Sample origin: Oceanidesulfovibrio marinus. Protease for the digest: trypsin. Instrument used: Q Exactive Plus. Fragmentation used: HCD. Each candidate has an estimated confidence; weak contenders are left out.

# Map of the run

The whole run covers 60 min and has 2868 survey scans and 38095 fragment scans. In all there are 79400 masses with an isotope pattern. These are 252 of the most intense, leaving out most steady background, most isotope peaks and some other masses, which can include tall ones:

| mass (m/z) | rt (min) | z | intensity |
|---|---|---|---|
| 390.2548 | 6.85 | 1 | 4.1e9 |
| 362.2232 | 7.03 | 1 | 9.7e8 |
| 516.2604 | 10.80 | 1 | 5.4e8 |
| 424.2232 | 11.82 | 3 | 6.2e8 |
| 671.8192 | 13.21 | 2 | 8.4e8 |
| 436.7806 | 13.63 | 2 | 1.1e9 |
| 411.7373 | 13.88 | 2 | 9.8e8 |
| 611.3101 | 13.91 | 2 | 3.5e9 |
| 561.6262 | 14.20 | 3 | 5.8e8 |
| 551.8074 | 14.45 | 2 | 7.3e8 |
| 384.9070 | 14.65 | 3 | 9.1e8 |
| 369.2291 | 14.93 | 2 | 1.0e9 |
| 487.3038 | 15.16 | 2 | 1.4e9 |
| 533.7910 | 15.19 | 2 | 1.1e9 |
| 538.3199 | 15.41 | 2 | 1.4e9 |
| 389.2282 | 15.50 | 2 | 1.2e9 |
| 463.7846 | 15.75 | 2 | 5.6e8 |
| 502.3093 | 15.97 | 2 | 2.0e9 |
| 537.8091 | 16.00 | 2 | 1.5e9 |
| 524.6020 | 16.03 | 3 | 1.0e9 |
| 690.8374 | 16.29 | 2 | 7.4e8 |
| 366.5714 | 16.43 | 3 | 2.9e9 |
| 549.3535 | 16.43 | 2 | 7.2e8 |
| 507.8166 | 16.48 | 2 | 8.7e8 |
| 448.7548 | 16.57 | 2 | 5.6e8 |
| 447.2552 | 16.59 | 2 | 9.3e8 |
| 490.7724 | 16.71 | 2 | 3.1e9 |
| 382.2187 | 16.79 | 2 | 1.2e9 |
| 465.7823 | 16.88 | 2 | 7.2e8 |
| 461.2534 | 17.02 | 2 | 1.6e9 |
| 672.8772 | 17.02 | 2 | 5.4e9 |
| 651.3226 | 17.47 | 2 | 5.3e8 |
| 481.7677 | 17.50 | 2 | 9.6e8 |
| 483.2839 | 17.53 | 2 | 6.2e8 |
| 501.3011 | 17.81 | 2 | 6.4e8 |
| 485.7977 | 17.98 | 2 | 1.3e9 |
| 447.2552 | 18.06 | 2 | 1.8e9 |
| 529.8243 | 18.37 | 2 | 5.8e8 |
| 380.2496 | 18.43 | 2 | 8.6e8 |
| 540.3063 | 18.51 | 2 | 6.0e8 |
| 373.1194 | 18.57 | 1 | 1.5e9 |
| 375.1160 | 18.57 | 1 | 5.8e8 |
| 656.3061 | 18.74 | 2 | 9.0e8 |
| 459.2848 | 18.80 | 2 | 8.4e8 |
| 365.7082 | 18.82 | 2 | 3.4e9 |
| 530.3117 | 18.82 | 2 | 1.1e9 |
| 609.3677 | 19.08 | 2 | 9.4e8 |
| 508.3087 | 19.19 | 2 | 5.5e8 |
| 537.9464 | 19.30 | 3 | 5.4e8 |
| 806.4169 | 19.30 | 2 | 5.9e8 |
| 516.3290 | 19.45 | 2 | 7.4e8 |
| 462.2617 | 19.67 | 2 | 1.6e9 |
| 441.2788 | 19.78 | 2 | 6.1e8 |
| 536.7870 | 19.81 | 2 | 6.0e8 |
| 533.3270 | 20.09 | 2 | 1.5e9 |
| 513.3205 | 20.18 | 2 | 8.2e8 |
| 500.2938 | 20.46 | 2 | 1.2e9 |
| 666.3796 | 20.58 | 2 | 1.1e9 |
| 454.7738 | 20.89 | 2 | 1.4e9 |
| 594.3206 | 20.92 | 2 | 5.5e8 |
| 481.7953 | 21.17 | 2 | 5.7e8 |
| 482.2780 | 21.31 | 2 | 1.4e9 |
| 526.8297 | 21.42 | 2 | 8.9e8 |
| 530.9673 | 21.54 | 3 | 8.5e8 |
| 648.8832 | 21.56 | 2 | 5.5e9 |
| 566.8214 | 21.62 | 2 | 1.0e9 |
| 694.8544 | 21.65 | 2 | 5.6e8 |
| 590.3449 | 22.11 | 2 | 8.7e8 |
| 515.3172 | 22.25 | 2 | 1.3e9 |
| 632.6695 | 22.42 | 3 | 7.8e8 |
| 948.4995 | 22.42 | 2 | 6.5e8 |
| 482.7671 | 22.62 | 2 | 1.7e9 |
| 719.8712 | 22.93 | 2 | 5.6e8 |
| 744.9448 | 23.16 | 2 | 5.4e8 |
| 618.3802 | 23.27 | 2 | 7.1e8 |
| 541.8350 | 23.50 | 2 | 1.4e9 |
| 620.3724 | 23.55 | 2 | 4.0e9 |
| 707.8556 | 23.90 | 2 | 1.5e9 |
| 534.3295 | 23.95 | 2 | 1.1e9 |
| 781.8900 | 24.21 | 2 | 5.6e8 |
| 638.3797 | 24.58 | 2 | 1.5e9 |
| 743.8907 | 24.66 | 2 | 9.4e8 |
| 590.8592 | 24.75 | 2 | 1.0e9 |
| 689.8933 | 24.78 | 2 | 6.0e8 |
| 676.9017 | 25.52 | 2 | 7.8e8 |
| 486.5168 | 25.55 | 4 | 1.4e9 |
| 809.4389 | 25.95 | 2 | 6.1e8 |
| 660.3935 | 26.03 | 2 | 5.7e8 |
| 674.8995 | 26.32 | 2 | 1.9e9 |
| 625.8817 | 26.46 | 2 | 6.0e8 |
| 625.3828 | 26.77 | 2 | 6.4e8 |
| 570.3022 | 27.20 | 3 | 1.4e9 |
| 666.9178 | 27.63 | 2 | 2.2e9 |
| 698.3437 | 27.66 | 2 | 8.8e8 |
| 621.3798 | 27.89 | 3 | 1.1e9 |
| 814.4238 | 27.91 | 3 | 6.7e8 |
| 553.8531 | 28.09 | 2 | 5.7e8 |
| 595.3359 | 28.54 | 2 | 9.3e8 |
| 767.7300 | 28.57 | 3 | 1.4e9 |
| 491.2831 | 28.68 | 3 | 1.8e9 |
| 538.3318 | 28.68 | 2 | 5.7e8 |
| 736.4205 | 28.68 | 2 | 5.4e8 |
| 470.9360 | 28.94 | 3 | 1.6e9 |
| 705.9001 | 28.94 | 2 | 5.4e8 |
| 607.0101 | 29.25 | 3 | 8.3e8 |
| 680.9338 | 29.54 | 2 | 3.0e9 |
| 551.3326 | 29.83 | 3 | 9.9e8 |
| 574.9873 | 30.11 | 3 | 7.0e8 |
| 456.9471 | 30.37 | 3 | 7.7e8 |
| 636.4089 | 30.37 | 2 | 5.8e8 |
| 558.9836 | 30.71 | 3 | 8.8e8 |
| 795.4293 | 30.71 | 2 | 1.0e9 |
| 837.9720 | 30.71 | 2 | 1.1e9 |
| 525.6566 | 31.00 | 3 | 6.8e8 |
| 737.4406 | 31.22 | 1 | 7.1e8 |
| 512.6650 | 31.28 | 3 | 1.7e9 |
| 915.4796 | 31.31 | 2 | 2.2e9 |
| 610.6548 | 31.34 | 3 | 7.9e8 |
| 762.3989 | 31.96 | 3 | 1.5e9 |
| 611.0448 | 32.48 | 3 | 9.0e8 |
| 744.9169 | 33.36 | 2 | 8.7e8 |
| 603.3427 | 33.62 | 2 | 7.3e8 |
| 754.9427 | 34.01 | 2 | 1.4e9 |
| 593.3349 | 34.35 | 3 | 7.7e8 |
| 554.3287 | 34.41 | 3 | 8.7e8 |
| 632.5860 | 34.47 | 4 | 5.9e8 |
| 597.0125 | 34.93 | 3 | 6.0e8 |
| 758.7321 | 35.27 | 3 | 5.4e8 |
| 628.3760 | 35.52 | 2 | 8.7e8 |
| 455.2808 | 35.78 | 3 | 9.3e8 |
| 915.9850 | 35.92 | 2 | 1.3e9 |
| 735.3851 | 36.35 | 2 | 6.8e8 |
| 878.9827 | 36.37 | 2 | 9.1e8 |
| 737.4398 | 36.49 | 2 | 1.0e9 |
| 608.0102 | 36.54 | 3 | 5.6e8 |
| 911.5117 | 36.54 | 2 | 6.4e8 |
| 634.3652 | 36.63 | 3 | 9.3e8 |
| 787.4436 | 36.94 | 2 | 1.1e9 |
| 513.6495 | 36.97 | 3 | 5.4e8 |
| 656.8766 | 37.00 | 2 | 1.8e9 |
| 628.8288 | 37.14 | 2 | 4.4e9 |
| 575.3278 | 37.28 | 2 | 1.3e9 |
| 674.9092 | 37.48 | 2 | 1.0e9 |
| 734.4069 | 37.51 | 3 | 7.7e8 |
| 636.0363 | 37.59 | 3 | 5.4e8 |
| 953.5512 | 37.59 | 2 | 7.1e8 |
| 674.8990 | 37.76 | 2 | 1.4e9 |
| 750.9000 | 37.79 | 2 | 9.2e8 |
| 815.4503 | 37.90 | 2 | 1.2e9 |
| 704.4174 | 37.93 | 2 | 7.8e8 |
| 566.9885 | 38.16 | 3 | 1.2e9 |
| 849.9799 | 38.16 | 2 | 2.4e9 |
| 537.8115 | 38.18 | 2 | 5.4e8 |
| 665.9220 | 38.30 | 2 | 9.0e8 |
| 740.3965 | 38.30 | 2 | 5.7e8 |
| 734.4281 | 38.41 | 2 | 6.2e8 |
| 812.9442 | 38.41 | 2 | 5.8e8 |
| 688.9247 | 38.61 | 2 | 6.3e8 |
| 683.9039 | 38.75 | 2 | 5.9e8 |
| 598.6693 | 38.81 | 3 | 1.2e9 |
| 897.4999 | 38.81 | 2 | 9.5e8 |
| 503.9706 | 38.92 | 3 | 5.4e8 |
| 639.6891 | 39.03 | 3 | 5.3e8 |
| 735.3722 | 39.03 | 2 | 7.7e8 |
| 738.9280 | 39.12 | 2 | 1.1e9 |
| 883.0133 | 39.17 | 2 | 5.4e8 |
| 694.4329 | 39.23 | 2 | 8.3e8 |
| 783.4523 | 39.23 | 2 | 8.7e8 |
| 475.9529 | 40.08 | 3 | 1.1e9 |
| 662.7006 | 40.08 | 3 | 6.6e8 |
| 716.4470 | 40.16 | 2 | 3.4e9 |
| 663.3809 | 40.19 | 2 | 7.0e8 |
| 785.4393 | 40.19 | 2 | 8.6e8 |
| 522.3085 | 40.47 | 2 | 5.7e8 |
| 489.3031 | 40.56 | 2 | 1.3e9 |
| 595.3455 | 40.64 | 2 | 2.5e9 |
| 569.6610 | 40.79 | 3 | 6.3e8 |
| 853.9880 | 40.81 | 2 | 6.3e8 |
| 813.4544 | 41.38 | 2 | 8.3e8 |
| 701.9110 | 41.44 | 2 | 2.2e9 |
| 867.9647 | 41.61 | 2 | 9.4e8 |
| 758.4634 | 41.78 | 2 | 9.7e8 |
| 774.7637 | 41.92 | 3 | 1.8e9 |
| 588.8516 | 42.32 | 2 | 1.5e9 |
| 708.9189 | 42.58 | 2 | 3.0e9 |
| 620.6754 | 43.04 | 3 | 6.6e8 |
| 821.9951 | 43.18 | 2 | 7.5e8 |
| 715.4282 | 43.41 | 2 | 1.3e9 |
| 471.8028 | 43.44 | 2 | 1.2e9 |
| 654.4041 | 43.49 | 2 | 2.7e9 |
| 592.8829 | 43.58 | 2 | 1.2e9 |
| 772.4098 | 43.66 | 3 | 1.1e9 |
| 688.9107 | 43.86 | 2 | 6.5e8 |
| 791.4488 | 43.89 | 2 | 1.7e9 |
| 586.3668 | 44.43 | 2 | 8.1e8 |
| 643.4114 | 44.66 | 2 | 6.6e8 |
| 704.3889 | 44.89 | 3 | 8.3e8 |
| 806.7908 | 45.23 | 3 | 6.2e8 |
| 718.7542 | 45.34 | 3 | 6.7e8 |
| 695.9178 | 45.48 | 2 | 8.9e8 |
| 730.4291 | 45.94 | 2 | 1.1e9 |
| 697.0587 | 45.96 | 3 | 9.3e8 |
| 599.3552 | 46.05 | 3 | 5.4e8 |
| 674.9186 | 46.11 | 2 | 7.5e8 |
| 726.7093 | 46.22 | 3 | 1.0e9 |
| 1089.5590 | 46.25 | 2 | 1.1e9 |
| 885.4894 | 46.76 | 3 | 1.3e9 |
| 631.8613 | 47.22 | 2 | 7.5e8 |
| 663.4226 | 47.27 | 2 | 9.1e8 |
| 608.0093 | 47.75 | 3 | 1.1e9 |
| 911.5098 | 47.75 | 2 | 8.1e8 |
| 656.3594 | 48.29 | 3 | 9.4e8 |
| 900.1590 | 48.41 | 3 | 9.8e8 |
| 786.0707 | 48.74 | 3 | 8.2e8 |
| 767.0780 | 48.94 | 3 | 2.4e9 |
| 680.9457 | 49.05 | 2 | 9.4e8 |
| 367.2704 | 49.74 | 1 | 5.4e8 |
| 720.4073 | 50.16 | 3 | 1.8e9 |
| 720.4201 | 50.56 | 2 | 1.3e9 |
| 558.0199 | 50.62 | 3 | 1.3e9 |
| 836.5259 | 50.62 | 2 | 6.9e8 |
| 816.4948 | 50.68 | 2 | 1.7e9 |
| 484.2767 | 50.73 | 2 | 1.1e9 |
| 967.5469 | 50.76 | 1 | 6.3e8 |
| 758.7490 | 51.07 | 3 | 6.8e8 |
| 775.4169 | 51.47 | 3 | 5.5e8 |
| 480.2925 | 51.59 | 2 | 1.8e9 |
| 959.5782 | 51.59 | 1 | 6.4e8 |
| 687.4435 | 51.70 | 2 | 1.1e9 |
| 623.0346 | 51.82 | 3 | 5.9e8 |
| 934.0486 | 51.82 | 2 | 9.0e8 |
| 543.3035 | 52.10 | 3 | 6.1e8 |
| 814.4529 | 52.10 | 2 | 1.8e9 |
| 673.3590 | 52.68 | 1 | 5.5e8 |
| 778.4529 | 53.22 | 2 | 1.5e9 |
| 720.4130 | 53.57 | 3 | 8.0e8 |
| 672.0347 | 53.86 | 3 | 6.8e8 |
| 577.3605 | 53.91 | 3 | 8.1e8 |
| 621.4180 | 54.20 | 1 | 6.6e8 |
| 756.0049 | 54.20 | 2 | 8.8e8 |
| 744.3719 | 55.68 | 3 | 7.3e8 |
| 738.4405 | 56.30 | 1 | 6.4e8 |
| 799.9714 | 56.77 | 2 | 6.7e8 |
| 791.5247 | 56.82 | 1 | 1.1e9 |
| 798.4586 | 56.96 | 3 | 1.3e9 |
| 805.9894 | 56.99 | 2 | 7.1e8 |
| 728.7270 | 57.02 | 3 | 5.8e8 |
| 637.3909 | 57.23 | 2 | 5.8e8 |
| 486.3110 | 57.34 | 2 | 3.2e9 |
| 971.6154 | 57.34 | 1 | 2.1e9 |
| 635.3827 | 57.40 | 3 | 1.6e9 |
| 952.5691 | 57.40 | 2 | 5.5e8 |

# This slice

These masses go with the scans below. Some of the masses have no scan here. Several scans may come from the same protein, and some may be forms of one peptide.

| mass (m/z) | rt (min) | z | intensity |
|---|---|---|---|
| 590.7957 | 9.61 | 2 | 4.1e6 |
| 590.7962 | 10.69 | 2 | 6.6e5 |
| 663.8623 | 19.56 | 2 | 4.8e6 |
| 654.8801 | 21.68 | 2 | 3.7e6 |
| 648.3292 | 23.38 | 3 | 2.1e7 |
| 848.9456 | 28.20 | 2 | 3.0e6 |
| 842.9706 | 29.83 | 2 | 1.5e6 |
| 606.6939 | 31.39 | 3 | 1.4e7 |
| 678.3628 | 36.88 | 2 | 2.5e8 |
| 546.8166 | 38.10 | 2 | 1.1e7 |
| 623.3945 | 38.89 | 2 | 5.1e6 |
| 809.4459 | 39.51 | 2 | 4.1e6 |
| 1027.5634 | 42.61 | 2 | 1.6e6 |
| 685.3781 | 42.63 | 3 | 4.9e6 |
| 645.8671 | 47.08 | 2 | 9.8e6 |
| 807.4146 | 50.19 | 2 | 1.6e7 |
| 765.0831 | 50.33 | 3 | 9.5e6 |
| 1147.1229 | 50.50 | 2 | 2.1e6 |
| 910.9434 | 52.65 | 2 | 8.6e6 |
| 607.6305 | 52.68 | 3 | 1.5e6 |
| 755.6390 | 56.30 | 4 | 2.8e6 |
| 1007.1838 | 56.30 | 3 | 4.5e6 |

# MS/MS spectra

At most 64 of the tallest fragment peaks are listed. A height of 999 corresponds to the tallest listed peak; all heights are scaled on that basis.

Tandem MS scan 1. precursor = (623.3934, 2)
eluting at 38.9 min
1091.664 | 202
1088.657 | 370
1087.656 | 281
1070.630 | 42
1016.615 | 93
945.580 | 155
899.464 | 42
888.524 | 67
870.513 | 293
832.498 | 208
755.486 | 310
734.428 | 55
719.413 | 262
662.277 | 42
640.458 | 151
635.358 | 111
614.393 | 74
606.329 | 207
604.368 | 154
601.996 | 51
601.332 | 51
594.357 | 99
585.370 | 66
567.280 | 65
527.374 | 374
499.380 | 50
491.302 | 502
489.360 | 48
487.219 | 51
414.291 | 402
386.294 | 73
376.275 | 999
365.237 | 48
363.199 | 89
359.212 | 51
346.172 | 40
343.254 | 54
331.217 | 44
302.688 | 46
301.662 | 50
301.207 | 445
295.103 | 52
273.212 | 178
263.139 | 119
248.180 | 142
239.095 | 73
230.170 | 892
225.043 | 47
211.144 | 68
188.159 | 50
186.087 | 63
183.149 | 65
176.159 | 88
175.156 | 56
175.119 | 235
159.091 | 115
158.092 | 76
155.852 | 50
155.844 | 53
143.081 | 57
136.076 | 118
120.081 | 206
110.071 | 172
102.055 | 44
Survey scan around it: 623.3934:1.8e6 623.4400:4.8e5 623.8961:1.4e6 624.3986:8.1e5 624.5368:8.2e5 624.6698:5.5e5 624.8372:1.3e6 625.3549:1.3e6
Ranking:
- (+229.16)-ALLLDDK(+229.16), probability 99%
Annotated peaks: tag ion = 230.17, a1 = 273.21, b1 = 301.21, y1 = 376.28, a2 = 386.29, b2 = 414.29, y2 = 491.30, a3 = 499.38, b3 = 527.37, y3 = 606.33, precursor-H2O++ = 614.39, b4 = 640.46, y4 = 719.41, b5 = 755.49, y5 = 832.50, b6 = 870.51, y6 = 945.58

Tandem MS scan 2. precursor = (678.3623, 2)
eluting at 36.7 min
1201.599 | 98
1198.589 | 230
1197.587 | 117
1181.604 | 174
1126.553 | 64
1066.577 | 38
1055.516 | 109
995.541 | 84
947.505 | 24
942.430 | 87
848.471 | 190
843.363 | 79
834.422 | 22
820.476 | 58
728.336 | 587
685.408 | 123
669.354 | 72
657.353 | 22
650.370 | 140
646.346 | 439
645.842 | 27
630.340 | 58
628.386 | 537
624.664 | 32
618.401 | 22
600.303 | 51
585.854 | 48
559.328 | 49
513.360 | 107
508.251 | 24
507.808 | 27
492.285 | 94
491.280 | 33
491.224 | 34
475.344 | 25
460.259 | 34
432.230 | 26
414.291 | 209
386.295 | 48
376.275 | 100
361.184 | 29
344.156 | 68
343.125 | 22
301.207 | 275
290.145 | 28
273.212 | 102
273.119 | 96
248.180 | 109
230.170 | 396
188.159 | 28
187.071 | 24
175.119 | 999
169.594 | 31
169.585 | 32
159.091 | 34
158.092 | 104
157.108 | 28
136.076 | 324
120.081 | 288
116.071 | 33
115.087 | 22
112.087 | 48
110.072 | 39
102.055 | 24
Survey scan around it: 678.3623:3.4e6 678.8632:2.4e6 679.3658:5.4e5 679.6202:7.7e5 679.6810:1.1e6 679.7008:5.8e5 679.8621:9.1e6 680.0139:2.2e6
Ranking:
- (+229.16)-ALVDGYFADR, probability 99%
Annotated peaks: immonium R-NH3 = 112.09, immonium F = 120.08, immonium Y = 136.08, y1-H2O = 157.11, y1-NH3 = 158.09, y1 = 175.12, int(AD) = 187.07, tag ion = 230.17, y2-NH3 = 273.12, a1 = 273.21, y2 = 290.15, b1 = 301.21, y3-NH3 = 344.16, y3 = 361.18, a2 = 386.30, b2 = 414.29, y4-NH3 = 491.22, y4 = 508.25, b3 = 513.36, b4 = 628.39, precursor-H2O++ = 669.35, b5 = 685.41, y6 = 728.34, a6 = 820.48, y7 = 843.36, b6 = 848.47, y8 = 942.43, b7 = 995.54, y9 = 1055.52, b8 = 1066.58, b9 = 1181.60

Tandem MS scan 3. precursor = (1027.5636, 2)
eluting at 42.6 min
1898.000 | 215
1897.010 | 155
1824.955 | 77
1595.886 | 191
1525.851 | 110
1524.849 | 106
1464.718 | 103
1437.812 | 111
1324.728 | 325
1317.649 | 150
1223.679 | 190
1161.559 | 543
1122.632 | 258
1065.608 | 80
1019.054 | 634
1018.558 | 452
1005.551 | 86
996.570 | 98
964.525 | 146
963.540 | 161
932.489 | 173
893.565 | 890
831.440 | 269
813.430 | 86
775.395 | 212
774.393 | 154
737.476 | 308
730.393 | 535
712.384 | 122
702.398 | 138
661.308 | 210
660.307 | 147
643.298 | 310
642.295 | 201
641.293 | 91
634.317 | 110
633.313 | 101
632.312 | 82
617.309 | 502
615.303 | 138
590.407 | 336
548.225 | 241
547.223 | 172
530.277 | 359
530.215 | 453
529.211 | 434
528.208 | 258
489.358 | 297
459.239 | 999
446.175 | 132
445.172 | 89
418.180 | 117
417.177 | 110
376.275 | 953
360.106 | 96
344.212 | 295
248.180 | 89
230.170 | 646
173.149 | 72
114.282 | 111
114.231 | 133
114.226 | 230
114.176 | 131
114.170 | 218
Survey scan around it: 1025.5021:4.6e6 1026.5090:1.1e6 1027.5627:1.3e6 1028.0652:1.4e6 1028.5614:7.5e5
Ranking:
- (+229.16)-NDASITTGGDGVFTLK(+229.16), probability 99%
Annotated peaks: tag ion = 230.17, b1 = 344.21, y1 = 376.28, b2 = 459.24, y2 = 489.36, b3 = 530.28, y3 = 590.41, b4 = 617.31, a5 = 702.40, b5-H2O = 712.38, b5 = 730.39, y4 = 737.48, b6-H2O = 813.43, b6 = 831.44, y6 = 893.57, b7 = 932.49, precursor-H2O++ = 1018.56, precursor-NH3++ = 1019.05, y8 = 1065.61, y9 = 1122.63, b10 = 1161.56, y10 = 1223.68, b12 = 1317.65, y11 = 1324.73, y12 = 1437.81, b13 = 1464.72, y13 = 1524.85, y13 isotope = 1525.85, y14 = 1595.89

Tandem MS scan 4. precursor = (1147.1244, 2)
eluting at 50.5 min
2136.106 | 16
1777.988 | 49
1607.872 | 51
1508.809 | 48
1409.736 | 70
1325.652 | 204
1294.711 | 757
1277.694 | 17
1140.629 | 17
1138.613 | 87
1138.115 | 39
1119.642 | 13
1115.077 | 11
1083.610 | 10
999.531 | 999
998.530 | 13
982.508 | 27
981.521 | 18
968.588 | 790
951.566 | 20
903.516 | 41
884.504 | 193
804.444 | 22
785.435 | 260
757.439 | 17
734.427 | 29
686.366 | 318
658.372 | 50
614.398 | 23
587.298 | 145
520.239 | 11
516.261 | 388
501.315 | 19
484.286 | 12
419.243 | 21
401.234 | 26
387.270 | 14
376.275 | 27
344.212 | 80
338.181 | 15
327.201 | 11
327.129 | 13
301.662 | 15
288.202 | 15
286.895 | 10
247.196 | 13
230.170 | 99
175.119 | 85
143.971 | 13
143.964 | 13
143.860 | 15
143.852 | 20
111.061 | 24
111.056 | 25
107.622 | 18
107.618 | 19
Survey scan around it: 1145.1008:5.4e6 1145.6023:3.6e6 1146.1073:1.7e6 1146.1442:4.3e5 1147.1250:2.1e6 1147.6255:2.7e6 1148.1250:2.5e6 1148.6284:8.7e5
Ranking:
- (+229.16)-NGDAVVVDPGGDPSAVLNVLR, probability 99%
Annotated peaks: y1 = 175.12, tag ion = 230.17, y2 = 288.20, int(DPGG) = 327.13, int(VLN) = 327.20, b1 = 344.21, y3 = 387.27, b2 = 401.23, y4-NH3 = 484.29, y4 = 501.32, b3 = 516.26, b4 = 587.30, y5 = 614.40, a5 = 658.37, b5 = 686.37, a6 = 757.44, b6 = 785.44, y16++ = 804.44, b7 = 884.50, y9-NH3 = 951.57, y9 = 968.59, b8-H2O = 981.52, b8-NH3 = 982.51, b8 = 999.53, y10 = 1083.61, precursor-H2O++ = 1138.12, precursor-NH3++ = 1138.61, y11 = 1140.63, y13-NH3 = 1277.69, y13 = 1294.71, b12 = 1325.65, y14 = 1409.74, y15 = 1508.81, y16 = 1607.87, y18 = 1777.99

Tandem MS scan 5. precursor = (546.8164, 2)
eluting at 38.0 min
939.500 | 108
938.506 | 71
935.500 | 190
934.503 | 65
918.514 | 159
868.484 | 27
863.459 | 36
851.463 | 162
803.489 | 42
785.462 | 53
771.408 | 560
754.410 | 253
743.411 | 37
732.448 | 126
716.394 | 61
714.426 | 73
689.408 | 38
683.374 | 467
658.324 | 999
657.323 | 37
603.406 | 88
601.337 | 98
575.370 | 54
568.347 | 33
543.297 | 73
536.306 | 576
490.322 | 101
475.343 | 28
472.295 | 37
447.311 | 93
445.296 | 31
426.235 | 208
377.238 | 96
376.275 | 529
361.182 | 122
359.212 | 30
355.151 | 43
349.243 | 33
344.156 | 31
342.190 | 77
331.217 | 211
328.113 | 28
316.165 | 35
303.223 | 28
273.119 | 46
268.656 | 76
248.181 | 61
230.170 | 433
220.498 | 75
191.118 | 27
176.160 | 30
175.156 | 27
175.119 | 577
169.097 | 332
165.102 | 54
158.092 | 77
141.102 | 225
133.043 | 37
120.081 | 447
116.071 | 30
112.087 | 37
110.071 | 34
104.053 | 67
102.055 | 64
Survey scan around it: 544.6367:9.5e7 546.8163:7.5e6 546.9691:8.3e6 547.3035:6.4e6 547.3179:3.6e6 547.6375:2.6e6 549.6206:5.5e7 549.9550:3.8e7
Ranking:
- (+229.16)-FLLEADR, probability 98%
Annotated peaks: immonium E = 102.06, immonium R-NH3 = 112.09, immonium F = 120.08, y1-NH3 = 158.09, y1 = 175.12, tag ion = 230.17, y2-NH3 = 273.12, y3-NH3 = 344.16, a1 = 349.24, y3 = 361.18, b1 = 377.24, b2 = 490.32, b3 = 603.41, y6 = 716.39, b4 = 732.45, b5 = 803.49, b6 = 918.51

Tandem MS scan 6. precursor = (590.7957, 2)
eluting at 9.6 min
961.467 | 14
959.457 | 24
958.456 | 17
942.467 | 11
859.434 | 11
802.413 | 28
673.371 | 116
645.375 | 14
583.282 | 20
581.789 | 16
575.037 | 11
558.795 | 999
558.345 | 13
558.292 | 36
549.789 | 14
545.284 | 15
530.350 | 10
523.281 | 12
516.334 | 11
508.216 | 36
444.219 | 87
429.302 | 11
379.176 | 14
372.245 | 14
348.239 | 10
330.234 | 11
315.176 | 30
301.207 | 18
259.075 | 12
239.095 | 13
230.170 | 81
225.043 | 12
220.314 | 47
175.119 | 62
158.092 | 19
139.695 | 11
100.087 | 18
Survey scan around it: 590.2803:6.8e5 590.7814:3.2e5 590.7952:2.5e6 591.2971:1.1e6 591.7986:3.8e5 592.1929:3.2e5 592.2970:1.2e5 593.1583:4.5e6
Ranking:
- (+229.16)-AASVDEGM(+15.99)R, probability 99%
Annotated peaks: y1-NH3 = 158.09, y1 = 175.12, tag ion = 230.17, b1 = 301.21, y3-CH4SO = 315.18, b2 = 372.25, y3 = 379.18, y4-CH4SO = 444.22, y4 = 508.22, a4 = 530.35, b4 = 558.35, precursor-CH4SO++ = 558.80, precursor-H2O++ = 581.79, a5 = 645.38, b5 = 673.37, b6 = 802.41, b7 = 859.43, b8-CH4SO = 942.47

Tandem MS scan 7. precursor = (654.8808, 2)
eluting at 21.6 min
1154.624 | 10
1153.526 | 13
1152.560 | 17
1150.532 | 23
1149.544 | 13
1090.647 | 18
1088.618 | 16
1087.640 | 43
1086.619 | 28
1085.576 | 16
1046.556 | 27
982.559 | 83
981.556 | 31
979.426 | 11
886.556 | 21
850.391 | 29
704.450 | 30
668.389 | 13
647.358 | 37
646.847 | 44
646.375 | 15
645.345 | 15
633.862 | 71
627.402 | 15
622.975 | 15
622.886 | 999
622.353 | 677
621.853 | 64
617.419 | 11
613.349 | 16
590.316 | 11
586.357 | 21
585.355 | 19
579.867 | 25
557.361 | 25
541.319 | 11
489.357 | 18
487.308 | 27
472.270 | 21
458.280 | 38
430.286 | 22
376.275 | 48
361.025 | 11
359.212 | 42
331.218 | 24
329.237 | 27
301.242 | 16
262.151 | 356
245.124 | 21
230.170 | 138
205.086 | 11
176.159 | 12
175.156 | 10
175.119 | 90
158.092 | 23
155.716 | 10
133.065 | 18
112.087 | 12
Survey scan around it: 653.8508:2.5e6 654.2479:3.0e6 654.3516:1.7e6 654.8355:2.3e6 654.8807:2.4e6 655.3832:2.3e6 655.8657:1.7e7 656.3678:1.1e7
Ranking:
- (+229.16)-EM(+15.99)VSQLK(+229.16), probability 90%
Annotated peaks: tag ion = 230.17, a1 = 331.22, b1 = 359.21, y1 = 376.28, y2 = 489.36, b3-CH4SO = 541.32, y3 = 617.42, precursor-CH4SO++ = 622.89, precursor-NH3++ = 646.38, y4 = 704.45, y6-CH4SO = 886.56

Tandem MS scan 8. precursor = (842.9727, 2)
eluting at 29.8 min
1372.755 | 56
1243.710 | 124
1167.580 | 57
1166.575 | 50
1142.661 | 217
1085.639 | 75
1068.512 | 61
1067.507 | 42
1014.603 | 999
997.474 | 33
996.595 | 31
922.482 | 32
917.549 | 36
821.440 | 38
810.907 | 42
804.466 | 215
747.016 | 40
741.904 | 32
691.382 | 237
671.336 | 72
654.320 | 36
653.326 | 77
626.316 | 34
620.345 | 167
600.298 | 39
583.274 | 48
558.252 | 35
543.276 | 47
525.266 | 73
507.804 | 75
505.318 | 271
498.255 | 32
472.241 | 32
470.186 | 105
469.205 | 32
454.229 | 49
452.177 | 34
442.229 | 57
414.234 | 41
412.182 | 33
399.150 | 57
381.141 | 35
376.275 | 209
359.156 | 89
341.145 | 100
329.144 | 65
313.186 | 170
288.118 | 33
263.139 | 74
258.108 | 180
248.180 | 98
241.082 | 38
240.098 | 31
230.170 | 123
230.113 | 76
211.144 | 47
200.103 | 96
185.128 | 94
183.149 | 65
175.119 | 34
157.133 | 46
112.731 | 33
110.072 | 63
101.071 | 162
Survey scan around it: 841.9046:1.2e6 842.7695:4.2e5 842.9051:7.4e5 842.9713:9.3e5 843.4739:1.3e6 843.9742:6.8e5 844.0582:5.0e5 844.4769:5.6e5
Ranking:
- LAQETGAPILADEK(+229.16), probability 99%
Annotated peaks: immonium Q = 101.07, a2 = 157.13, int(PI-CO) = 183.15, b2 = 185.13, int(AQ) = 200.10, int(PI) = 211.14, int(TGA) = 230.11, tag ion = 230.17, int(QE-H2O) = 240.10, int(QE) = 258.11, int(ETG) = 288.12, b3 = 313.19, int(AQE) = 329.14, int(QET-H2O) = 341.15, int(QET) = 359.16, y1 = 376.28, a4 = 414.23, b4 = 442.23, y2 = 505.32, y7++ = 507.80, b5-H2O = 525.27, b5 = 543.28, b6-NH3 = 583.27, b6 = 600.30, y3 = 620.35, b7-H2O = 653.33, b7 = 671.34, y4 = 691.38, y12-H2O++ = 741.90, y5 = 804.47, y6 = 917.55, y7-H2O = 996.60, y7 = 1014.60, y8 = 1085.64, y9 = 1142.66, y10 = 1243.71, y11 = 1372.76

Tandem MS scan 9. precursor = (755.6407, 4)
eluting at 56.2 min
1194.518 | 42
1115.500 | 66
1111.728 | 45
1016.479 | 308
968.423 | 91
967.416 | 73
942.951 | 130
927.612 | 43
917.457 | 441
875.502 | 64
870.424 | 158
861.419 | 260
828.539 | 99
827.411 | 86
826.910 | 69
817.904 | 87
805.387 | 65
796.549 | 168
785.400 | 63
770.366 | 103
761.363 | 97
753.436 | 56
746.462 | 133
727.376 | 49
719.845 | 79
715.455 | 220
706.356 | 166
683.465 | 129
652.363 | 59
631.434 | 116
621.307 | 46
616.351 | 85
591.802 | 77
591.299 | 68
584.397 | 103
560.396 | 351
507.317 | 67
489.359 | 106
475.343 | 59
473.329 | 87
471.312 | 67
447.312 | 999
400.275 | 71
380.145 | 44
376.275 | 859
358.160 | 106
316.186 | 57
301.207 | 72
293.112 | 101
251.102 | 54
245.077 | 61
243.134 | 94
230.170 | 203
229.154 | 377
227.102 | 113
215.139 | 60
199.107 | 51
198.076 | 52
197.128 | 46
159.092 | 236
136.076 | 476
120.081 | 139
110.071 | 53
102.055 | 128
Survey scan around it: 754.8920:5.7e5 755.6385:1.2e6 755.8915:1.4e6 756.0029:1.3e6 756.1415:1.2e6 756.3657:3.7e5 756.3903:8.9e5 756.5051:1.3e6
Ranking:
- (+229.16)-ALSDWDPHTADTLSYEIEDALAK(+229.16), probability 99%
Annotated peaks: immonium E = 102.06, immonium H = 110.07, immonium Y = 136.08, immonium W = 159.09, int(TL-H2O) = 197.13, int(TL) = 215.14, tag ion = 230.17, int(EI) = 243.13, int(ED) = 245.08, int(SY) = 251.10, int(YE) = 293.11, b1 = 301.21, int(IED) = 358.16, y1 = 376.28, int(SYE) = 380.15, y2 = 447.31, a3 = 473.33, y3 = 560.40, b4 = 616.35, y4 = 631.43, b11++ = 719.85, y5 = 746.46, b12-H2O++ = 761.36, b12++ = 770.37, b13-H2O++ = 817.90, b13++ = 826.91, b13++ isotope = 827.41, b14-H2O++ = 861.42, b14++ = 870.42, y6 = 875.50, b6 = 917.46, b15-H2O++ = 942.95, b16++ = 1016.48
Likely interfering peptide: (+229.16)-AVALVLPELK(+229.16), charge 2, m/z 756.00; its peaks: b2 = 400.28, b3 = 471.31, y2 = 489.36, b4 = 584.40, b5 = 683.47, y4 = 715.46, b6 = 796.55, y5 = 828.54, y6 = 927.61, y8 = 1111.73

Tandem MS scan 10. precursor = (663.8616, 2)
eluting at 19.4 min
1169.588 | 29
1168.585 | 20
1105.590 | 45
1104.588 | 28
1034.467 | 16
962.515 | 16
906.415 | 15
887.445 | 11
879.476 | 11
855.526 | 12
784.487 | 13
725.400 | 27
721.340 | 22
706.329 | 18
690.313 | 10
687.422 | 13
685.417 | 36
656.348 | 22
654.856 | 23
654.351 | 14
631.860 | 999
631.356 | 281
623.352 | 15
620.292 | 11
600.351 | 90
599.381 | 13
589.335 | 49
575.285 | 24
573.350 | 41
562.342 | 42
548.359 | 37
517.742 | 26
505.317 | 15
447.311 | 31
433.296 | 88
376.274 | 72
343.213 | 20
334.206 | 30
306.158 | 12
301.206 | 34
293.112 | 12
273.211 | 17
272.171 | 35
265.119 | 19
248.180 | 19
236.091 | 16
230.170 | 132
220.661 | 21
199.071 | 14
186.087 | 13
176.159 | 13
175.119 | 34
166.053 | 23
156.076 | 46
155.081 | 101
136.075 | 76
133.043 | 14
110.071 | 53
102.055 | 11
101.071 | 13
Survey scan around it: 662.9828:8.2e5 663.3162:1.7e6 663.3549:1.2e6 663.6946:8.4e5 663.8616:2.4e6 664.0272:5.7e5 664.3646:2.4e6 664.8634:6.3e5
Ranking:
- (+229.16)-AM(+15.99)C(+57.02)TLEK(+229.16), probability 90%
Annotated peaks: immonium E = 102.06, immonium C(cam) = 133.04, tag ion = 230.17, a1 = 273.21, b1 = 301.21, y1 = 376.27, y2 = 505.32, precursor-CH4SO++ = 631.86, precursor-H2O++ = 654.86, y5 = 879.48, b6-CH4SO = 887.45, y6-CH4SO = 962.52
Likely interfering peptide: (+229.16)-DGSMTGQQVAVHTAK(+229.16), charge 3, m/z 663.36; its peaks: y2 = 447.31, y3 = 548.36, b4 = 620.29, y4 = 685.42, b5 = 721.34, y5 = 784.49, y6 = 855.53, b7 = 906.42

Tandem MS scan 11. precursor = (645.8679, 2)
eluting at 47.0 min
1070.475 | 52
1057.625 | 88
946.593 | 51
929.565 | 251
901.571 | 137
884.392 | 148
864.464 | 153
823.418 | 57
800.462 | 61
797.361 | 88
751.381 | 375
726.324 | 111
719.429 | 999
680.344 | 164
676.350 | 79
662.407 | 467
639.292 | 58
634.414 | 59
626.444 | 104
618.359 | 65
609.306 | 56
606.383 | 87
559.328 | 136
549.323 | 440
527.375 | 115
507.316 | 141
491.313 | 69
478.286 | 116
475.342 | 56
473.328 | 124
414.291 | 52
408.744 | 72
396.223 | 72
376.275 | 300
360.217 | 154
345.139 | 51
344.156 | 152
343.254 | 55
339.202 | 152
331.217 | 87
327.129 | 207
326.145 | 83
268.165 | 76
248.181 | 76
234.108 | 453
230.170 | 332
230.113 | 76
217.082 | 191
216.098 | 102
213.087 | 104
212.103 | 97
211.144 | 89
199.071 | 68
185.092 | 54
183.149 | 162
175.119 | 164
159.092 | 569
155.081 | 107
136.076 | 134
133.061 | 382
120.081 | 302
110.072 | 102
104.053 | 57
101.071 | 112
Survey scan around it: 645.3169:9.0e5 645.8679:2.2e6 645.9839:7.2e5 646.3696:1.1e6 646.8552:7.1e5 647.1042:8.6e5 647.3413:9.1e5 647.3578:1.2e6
Ranking:
- (+229.16)-TFALGPLQTN, probability 99%
Annotated peaks: immonium Q = 101.07, immonium F = 120.08, y1 = 133.06, int(GP) = 155.08, int(PL-CO) = 183.15, int(PL) = 211.14, int(QT-H2O) = 212.10, y2-H2O = 216.10, y2-NH3 = 217.08, int(QT) = 230.11, tag ion = 230.17, y2 = 234.11, int(LGP) = 268.17, b1 = 331.22, int(PLQ) = 339.20, y3-H2O = 344.16, y3-NH3 = 345.14, int(GPLQ) = 396.22, b2 = 478.29, b3 = 549.32, a4 = 634.41, b4 = 662.41, b5 = 719.43, a7 = 901.57, b7 = 929.57, b8 = 1057.63

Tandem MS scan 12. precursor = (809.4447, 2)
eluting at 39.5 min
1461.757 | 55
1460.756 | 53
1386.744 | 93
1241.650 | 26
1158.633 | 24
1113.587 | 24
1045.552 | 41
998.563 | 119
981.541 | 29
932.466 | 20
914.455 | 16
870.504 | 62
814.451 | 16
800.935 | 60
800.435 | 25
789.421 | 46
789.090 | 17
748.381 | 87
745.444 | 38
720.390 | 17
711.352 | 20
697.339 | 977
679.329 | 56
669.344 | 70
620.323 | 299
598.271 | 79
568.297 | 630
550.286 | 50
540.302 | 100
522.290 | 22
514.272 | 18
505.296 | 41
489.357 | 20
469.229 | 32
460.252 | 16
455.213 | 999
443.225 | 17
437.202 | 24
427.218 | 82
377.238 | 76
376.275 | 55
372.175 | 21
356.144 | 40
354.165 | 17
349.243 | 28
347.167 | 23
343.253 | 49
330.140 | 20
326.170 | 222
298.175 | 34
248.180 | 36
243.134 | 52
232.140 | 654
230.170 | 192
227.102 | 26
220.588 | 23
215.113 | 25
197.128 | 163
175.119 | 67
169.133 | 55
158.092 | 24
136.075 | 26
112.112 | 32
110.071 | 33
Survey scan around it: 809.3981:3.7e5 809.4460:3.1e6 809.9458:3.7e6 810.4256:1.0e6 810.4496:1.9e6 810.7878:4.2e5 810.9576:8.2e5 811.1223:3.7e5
Ranking:
- (+229.16)-FQDQPSIILDGR, probability 99%
Annotated peaks: y1-NH3 = 158.09, y1 = 175.12, y2-NH3 = 215.11, tag ion = 230.17, y2 = 232.14, int(PSI) = 298.18, y3-NH3 = 330.14, y3 = 347.17, a1 = 349.24, b1 = 377.24, y4-NH3 = 443.23, y4 = 460.25, b2 = 505.30, b3 = 620.32, a4 = 720.39, b4 = 748.38, precursor-H2O++ = 800.44, precursor-NH3++ = 800.94, y8 = 870.50, b6-H2O = 914.46, b6 = 932.47, y9-NH3 = 981.54, y9 = 998.56, b7 = 1045.55, y10 = 1113.59, b8 = 1158.63, y11 = 1241.65, b10 = 1386.74

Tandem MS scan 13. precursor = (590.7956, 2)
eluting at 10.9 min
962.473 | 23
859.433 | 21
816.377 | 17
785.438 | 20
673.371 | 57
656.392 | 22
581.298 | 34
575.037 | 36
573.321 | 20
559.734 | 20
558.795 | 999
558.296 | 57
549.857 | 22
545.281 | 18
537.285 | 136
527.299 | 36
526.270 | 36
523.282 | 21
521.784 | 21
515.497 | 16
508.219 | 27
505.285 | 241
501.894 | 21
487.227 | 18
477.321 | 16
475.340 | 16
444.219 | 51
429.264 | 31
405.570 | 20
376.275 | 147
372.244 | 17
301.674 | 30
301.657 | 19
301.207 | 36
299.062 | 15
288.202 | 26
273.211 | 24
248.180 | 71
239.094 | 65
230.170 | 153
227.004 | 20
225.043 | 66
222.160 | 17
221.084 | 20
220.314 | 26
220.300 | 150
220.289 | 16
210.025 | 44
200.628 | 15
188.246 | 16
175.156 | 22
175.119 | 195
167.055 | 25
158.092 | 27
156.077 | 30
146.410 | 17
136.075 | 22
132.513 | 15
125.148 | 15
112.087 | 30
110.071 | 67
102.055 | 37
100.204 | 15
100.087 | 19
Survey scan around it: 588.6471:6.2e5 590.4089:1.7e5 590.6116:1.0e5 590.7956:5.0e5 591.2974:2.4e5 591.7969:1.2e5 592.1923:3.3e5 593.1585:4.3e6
Same precursor as scan 6. The peaks in common include scan 6's b1, b2, b5, b7, y1 and y4.
Ranking:
- (+229.16)-AASVDEGM(+15.99)R, probability 90%
Annotated peaks: immonium E = 102.06, immonium R-NH3 = 112.09, y1-NH3 = 158.09, y1 = 175.12, tag ion = 230.17, a1 = 273.21, b1 = 301.21, b2 = 372.24, y4-CH4SO = 444.22, y4 = 508.22, precursor-CH4SO++ = 558.80, b5 = 673.37, b7 = 859.43

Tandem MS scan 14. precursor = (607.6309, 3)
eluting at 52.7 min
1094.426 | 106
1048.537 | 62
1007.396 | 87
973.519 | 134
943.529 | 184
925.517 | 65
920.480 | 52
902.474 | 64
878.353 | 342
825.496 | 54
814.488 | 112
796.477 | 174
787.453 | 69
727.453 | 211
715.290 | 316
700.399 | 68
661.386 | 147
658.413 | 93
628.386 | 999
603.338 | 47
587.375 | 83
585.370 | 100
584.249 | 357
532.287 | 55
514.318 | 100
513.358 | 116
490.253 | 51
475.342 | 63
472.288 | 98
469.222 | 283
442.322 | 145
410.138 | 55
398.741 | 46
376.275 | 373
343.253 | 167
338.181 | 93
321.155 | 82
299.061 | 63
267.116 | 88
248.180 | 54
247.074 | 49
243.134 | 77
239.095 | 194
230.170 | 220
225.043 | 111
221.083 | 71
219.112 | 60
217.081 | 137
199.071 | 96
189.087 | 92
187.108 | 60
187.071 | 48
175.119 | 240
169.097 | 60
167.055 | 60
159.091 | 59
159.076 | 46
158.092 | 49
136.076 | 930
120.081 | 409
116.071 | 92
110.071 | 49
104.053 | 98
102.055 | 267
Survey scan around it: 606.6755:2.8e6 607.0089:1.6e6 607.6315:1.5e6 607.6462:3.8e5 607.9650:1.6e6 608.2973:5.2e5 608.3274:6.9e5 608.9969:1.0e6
Ranking:
- (+229.16)-LVADVSEYMDMYR, probability 99%
Annotated peaks: immonium E = 102.06, immonium M = 104.05, immonium Y = 136.08, y1-NH3 = 158.09, int(AD-CO) = 159.08, int(VS-H2O) = 169.10, y1 = 175.12, int(AD) = 187.07, int(VS) = 187.11, int(SE-CO) = 189.09, int(SE-H2O) = 199.07, int(SE) = 217.08, tag ion = 230.17, int(MD) = 247.07, y2-NH3 = 321.16, y2 = 338.18, b1 = 343.25, int(YMD) = 410.14, b2 = 442.32, y3 = 469.22, b3 = 513.36, y4 = 584.25, b4 = 628.39, y5 = 715.29, b5 = 727.45, b6-H2O = 796.48, b6 = 814.49, y6 = 878.35, b7-H2O = 925.52, b7 = 943.53, y7 = 1007.40, y8 = 1094.43

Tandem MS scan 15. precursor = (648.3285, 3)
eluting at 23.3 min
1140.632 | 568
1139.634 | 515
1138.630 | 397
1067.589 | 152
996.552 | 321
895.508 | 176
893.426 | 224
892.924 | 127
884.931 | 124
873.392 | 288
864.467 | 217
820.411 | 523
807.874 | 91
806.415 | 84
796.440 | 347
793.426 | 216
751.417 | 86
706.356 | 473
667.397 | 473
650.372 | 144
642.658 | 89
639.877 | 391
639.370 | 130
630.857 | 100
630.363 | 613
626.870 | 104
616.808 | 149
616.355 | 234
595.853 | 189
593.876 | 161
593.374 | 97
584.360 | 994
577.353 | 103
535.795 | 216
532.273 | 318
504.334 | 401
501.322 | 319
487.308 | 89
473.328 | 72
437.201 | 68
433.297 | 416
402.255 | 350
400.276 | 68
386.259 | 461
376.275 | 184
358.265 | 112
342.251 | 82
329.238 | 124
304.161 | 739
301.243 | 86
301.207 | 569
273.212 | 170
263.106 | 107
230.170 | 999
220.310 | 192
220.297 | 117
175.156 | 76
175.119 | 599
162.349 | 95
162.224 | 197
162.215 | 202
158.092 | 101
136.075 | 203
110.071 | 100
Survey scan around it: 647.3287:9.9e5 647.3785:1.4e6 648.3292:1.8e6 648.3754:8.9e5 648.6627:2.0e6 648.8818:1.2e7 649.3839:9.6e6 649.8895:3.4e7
Ranking:
- (+229.16)-VSAYTYRPEDVEER, probability 99%
Annotated peaks: immonium Y = 136.08, y1-NH3 = 158.09, y1 = 175.12, tag ion = 230.17, a1 = 301.24, y2 = 304.16, b1 = 329.24, y7++ = 437.20, b3 = 487.31, y4 = 532.27, b7++ = 535.80, precursor-NH3+++ = 642.66, b4 = 650.37, b10++ = 706.36, b5 = 751.42, y13++ = 807.87, b12++ = 820.41, y7 = 873.39, b13++ = 884.93
Likely interfering peptide: (+229.16)-ATVEYAGK(+229.16), charge 2, m/z 648.88; its peaks: y1 = 376.28, b2 = 402.26, y2 = 433.30, b3 = 501.32, y3 = 504.33, b4 = 630.36, y4 = 667.40, b5 = 793.43, y5 = 796.44, b6 = 864.47, y6 = 895.51, y7 = 996.55

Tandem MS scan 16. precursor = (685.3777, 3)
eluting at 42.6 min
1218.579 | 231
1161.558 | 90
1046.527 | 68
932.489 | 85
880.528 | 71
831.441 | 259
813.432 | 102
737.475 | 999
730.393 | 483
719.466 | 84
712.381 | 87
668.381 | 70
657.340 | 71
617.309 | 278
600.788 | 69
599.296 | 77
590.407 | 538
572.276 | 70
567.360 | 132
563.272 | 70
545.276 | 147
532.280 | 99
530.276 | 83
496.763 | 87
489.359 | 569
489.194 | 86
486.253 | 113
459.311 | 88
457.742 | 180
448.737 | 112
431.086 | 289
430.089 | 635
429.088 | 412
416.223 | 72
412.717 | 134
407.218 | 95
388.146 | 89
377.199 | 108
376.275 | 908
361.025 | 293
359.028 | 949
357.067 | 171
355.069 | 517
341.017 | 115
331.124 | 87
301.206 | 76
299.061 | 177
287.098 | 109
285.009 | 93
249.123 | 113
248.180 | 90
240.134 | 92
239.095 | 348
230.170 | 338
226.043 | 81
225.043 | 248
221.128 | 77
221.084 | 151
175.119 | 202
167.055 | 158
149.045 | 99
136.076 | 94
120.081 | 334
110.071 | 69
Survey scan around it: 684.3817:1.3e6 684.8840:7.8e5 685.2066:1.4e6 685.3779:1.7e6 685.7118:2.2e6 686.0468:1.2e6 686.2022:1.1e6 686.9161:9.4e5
Same neutral mass as scan 3, at another charge and at about the same time. Recurring here: that scan's b5, b6, b7, b10, y1, y2, y3 and y4.
Ranking:
- (+229.16)-NDASITTGGDGVFTLK(+229.16), probability 99%
Annotated peaks: immonium F = 120.08, tag ion = 230.17, int(GGDG) = 287.10, int(TGGD) = 331.12, y1 = 376.28, y2 = 489.36, b3 = 530.28, y3 = 590.41, b4-H2O = 599.30, b4 = 617.31, b5-H2O = 712.38, y4-H2O = 719.47, b5 = 730.39, y4 = 737.48, b6-H2O = 813.43, b6 = 831.44, b7 = 932.49, b9 = 1046.53, b10 = 1161.56, b11 = 1218.58

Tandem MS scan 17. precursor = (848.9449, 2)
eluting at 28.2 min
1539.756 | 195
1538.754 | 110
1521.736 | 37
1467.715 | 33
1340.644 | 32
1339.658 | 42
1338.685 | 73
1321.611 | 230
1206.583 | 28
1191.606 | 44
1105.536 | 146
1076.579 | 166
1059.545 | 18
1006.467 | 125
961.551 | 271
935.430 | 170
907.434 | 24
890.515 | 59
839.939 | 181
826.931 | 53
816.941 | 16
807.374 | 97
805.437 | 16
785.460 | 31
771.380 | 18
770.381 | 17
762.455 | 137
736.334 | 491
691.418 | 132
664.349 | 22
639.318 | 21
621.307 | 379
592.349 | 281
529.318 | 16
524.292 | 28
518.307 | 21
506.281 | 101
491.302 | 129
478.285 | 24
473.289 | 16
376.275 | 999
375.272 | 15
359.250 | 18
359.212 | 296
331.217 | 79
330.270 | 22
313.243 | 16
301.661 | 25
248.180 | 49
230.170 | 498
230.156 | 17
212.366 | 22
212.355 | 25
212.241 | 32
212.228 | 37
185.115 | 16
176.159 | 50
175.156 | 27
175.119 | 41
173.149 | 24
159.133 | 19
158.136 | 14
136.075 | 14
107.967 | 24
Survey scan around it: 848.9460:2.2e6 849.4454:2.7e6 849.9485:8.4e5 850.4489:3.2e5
Ranking:
- (+229.16)-EFDDAQAVTDK(+229.16), probability 99%
Annotated peaks: tag ion = 230.17, a1 = 331.22, b1 = 359.21, y1-NH3 = 359.25, y1 = 376.28, y2-H2O = 473.29, a2 = 478.29, y2 = 491.30, b2 = 506.28, y3 = 592.35, b3 = 621.31, y4 = 691.42, b4 = 736.33, y5 = 762.46, b5 = 807.37, precursor-H2O++ = 839.94, y6 = 890.52, a6 = 907.43, b6 = 935.43, y7 = 961.55, b7 = 1006.47, y8-NH3 = 1059.55, y8 = 1076.58, b8 = 1105.54, y9 = 1191.61, b9 = 1206.58, b10 = 1321.61, y10 = 1338.69

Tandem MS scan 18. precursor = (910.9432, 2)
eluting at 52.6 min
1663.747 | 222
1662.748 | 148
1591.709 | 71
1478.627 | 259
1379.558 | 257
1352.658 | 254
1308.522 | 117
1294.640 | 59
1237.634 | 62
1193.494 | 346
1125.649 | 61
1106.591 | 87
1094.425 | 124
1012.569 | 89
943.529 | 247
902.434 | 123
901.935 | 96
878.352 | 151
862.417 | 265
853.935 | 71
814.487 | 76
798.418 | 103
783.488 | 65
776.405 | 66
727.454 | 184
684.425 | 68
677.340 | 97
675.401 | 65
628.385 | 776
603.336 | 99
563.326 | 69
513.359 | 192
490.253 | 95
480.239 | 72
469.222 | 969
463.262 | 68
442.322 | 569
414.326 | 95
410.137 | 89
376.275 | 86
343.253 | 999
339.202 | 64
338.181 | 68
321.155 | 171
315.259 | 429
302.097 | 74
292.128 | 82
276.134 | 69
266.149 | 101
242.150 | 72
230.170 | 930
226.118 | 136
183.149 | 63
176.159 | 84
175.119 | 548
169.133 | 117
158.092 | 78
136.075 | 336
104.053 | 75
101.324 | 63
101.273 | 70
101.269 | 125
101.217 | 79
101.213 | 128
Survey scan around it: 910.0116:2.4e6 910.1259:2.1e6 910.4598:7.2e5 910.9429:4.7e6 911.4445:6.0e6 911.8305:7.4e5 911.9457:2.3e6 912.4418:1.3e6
The same neutral mass as scan 14, at another charge and at about the same time. Shared peaks include scan 14's b5, b6, b7, y1, y2, y3, y6 and y8.
Ranking:
- (+229.16)-LVADVSEYMDMYR, probability 99%
Annotated peaks: immonium M = 104.05, immonium Y = 136.08, y1-NH3 = 158.09, y1 = 175.12, tag ion = 230.17, a1 = 315.26, y2-NH3 = 321.16, y2 = 338.18, b1 = 343.25, int(YMD) = 410.14, a2 = 414.33, b2 = 442.32, y3 = 469.22, b3 = 513.36, b4 = 628.39, b5 = 727.45, b6 = 814.49, y6 = 878.35, precursor-H2O++ = 901.94, precursor-NH3++ = 902.43, b7 = 943.53, y8 = 1094.43, b8 = 1106.59, y9 = 1193.49, b9 = 1237.63, y10 = 1308.52, b10 = 1352.66, y11 = 1379.56, y12 = 1478.63

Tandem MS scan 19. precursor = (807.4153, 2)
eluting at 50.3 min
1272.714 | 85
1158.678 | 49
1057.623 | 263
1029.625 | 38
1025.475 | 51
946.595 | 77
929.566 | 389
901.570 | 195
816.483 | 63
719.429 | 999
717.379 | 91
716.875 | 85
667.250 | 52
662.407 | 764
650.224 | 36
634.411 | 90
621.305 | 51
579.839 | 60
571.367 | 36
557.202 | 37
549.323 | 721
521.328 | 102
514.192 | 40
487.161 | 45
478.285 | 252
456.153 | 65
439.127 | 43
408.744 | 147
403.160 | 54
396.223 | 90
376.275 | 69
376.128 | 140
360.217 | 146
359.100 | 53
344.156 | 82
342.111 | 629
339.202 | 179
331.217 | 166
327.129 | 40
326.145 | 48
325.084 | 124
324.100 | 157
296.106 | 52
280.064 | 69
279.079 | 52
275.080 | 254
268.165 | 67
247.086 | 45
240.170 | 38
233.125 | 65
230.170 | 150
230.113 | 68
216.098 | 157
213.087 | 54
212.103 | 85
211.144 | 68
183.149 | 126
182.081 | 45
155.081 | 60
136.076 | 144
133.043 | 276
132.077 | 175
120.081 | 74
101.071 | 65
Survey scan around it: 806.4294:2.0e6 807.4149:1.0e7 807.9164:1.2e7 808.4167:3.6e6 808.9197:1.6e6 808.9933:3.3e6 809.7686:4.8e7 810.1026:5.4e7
Against scan 11, the neutral mass is about 323.09 Da heavier. Recurring here: that scan's b1, b2, b3, b4, b5, b7 and b8. Shifted by that mass: scan 11's y1 to 456.15 (y3 here), y2 to 557.20 (y4 here).
Ranking:
- (+229.16)-TFALGPLQTNC(+57.02)Y, probability 99%
Annotated peaks: immonium Q = 101.07, immonium F = 120.08, immonium C(cam) = 133.04, immonium Y = 136.08, int(GP) = 155.08, y1 = 182.08, int(PL-CO) = 183.15, int(PL) = 211.14, int(QT-H2O) = 212.10, int(TN) = 216.10, int(QT) = 230.11, tag ion = 230.17, int(NC(+57.02)-CO) = 247.09, int(LGP) = 268.17, int(NC(+57.02)) = 275.08, y2-H2O = 324.10, int(QTN-H2O) = 326.15, b1 = 331.22, int(PLQ) = 339.20, y2 = 342.11, int(QTN) = 344.16, int(TNC(+57.02)) = 376.13, int(GPLQ) = 396.22, y3-NH3 = 439.13, y3 = 456.15, b2 = 478.29, a3 = 521.33, b3 = 549.32, y4 = 557.20, a4 = 634.41, b4 = 662.41, y5-H2O = 667.25, b5 = 719.43, b6 = 816.48, a7 = 901.57, b7 = 929.57, a8 = 1029.63, b8 = 1057.62, b9 = 1158.68, b10 = 1272.71

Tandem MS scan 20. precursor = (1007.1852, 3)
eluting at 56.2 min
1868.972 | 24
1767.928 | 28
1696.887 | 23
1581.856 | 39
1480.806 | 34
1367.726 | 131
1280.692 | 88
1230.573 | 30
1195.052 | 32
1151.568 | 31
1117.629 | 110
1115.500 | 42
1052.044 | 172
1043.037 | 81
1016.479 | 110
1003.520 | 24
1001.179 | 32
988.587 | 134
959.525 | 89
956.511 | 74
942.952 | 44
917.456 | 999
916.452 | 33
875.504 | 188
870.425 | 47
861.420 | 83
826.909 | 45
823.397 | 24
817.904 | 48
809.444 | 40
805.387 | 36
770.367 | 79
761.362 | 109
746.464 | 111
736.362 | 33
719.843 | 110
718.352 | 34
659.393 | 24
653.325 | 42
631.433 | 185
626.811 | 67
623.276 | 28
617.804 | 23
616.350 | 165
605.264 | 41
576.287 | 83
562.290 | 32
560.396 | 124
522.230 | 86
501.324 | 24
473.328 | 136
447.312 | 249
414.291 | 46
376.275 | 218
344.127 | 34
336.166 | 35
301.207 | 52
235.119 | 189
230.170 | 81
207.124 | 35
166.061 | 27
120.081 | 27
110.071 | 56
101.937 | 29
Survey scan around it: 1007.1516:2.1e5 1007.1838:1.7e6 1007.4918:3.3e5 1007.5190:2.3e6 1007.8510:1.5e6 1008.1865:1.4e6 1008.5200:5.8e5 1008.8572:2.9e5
The same neutral mass as scan 9, at another charge and at about the same time. The peaks in common include scan 9's b14++, b16++, y1, y2, y3, y4, y5 and y6.
Ranking:
- (+229.16)-ALSDWDPHTADTLSYEIEDALAK(+229.16), probability 99%
Annotated peaks: immonium H = 110.07, int(PH-CO) = 207.12, tag ion = 230.17, int(PH) = 235.12, b1 = 301.21, int(PHT) = 336.17, y1 = 376.28, b2 = 414.29, y2 = 447.31, a3 = 473.33, b3 = 501.32, int(PHTAD) = 522.23, y3 = 560.40, b8++ = 576.29, b4 = 616.35, b9-H2O++ = 617.80, int(PHTADT) = 623.28, b9++ = 626.81, y4 = 631.43, b10-H2O++ = 653.33, b11++ = 719.84, y5 = 746.46, b12-H2O++ = 761.36, b12++ = 770.37, b13-H2O++ = 817.90, b13++ = 826.91, b14-H2O++ = 861.42, b14++ = 870.43, y6 = 875.50, b6 = 917.46, b15-H2O++ = 942.95, y7 = 988.59, precursor-H2O+++ = 1001.18, y16++ = 1003.52, b16++ = 1016.48, y17-H2O++ = 1043.04, y17++ = 1052.04, y8 = 1117.63, b8 = 1151.57, b19++ = 1195.05, b20++ = 1230.57, y9 = 1280.69, y10 = 1367.73, y11 = 1480.81, y12 = 1581.86, y13 = 1696.89, y14 = 1767.93, y15 = 1868.97

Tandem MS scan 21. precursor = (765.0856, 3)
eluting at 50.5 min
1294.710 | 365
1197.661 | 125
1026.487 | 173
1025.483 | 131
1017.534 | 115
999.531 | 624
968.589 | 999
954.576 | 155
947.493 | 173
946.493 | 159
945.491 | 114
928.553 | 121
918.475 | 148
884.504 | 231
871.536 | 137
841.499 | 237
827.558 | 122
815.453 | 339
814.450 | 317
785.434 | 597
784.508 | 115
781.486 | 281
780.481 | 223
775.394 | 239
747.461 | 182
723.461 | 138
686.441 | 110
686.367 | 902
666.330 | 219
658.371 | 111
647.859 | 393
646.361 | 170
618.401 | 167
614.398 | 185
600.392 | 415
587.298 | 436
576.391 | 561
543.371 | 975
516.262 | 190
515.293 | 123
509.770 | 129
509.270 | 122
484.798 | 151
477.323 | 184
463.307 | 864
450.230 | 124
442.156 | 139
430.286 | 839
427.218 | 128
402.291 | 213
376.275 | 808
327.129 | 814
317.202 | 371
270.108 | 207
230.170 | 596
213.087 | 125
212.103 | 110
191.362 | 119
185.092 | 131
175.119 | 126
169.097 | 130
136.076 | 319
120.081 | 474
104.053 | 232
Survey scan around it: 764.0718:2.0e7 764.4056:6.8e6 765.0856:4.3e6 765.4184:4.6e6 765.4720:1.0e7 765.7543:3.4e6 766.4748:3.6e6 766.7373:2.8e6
The same neutral mass as scan 4, at another charge and at about the same time. The peaks in common include that scan's b5, b6, b7, b8, y1, y5, y9 and y13.
Ranking:
- (+229.16)-NGDAVVVDPGGDPSAVLNVLR, probability 99%
Annotated peaks: y1 = 175.12, int(PGG) = 212.10, tag ion = 230.17, int(DPG) = 270.11, int(DPGG) = 327.13, y9++ = 484.80, b3 = 516.26, b4 = 587.30, y5 = 614.40, y13++ = 647.86, a5 = 658.37, b5 = 686.37, y7 = 784.51, b6 = 785.43, y8 = 871.54, b7 = 884.50, y9 = 968.59, b8 = 999.53, y12 = 1197.66, y13 = 1294.71

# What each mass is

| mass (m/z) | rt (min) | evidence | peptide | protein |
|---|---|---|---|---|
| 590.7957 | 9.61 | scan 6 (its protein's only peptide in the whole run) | (+229.16)-AASVDEGM(+15.99)R | Class I SAM-dependent methyltransferase (A0A6P1ZJ54) (rests on one peptide) |
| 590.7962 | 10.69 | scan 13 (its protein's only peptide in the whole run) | (+229.16)-AASVDEGM(+15.99)R | Class I SAM-dependent methyltransferase (A0A6P1ZJ54) (rests on one peptide) |
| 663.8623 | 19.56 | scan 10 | (+229.16)-AM(+15.99)C(+57.02)TLEK(+229.16) | HAMP domain-containing protein (A0ABX6NFC7) |
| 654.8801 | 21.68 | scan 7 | (+229.16)-EM(+15.99)VSQLK(+229.16) | HAMP domain-containing protein (A0ABX6NFC7) |
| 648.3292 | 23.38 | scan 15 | (+229.16)-VSAYTYRPEDVEER | Uncharacterized protein (A0A6P1ZIF1) |
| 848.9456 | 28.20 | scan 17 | (+229.16)-EFDDAQAVTDK(+229.16) | histidine kinase (A0A6P1ZHZ1) |
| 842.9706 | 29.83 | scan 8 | LAQETGAPILADEK(+229.16) | MBL fold metallo-hydrolase (A0ABX6NL28) |
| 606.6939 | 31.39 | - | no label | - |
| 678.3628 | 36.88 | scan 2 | (+229.16)-ALVDGYFADR | HAMP domain-containing protein (A0ABX6NFC7) |
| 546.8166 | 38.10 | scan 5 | (+229.16)-FLLEADR | HAMP domain-containing protein (A0ABX6NFC7) |
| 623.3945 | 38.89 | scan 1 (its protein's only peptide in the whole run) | (+229.16)-ALLLDDK(+229.16) | histidine kinase (A0ABX6NN41) (rests on one peptide) |
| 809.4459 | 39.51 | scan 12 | (+229.16)-FQDQPSIILDGR | Uncharacterized protein (A0A6P1ZDI4) |
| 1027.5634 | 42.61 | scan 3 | (+229.16)-NDASITTGGDGVFTLK(+229.16) | Uncharacterized protein (A0A6P1ZDI4) |
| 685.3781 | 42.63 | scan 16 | (+229.16)-NDASITTGGDGVFTLK(+229.16) | Uncharacterized protein (A0A6P1ZDI4) |
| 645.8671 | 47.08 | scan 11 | (+229.16)-TFALGPLQTN | MBL fold metallo-hydrolase (A0ABX6NL28) |
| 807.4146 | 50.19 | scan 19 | (+229.16)-TFALGPLQTNC(+57.02)Y | MBL fold metallo-hydrolase (A0ABX6NL28) |
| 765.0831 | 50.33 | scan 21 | (+229.16)-NGDAVVVDPGGDPSAVLNVLR | MBL fold metallo-hydrolase (A0ABX6NL28) |
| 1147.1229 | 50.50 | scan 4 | (+229.16)-NGDAVVVDPGGDPSAVLNVLR | MBL fold metallo-hydrolase (A0ABX6NL28) |
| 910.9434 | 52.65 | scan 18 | (+229.16)-LVADVSEYMDMYR | histidine kinase (A0A6P1ZHZ1) |
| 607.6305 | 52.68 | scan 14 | (+229.16)-LVADVSEYMDMYR | histidine kinase (A0A6P1ZHZ1) |
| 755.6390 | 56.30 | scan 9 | (+229.16)-ALSDWDPHTADTLSYEIEDALAK(+229.16) | Uncharacterized protein (A0A6P1ZIF1) |
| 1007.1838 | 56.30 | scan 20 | (+229.16)-ALSDWDPHTADTLSYEIEDALAK(+229.16) | Uncharacterized protein (A0A6P1ZIF1) |

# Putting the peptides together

- Scans 2, 5, 7 and 10: 4 peptides of HAMP domain-containing protein (E8L03_05900, A0ABX6NFC7). These scans cover residues 89-95, 106-112, 149-158 and 290-296 of its 624 residues.
- Scans 3, 12 and 16: 2 peptides of Uncharacterized protein (DQK91_14665, A0A6P1ZDI4). These scans cover residues 122-137 and 174-185 of its 211 residues.
- Scans 4, 8, 11, 19 and 21: 4 peptides of MBL fold metallo-hydrolase (E8L03_16540, A0ABX6NL28). These scans cover residues 5-16, 21-41 and 66-79 of its 208 residues.
- Scans 9, 15 and 20: 2 peptides of Uncharacterized protein (DQK91_13300, A0A6P1ZIF1). These scans cover residues 9-22 and 88-110 of its 120 residues.
- Scans 14, 17 and 18: 2 peptides of histidine kinase (DQK91_09885, A0A6P1ZHZ1). These scans cover residues 148-158 and 231-243 of its 403 residues.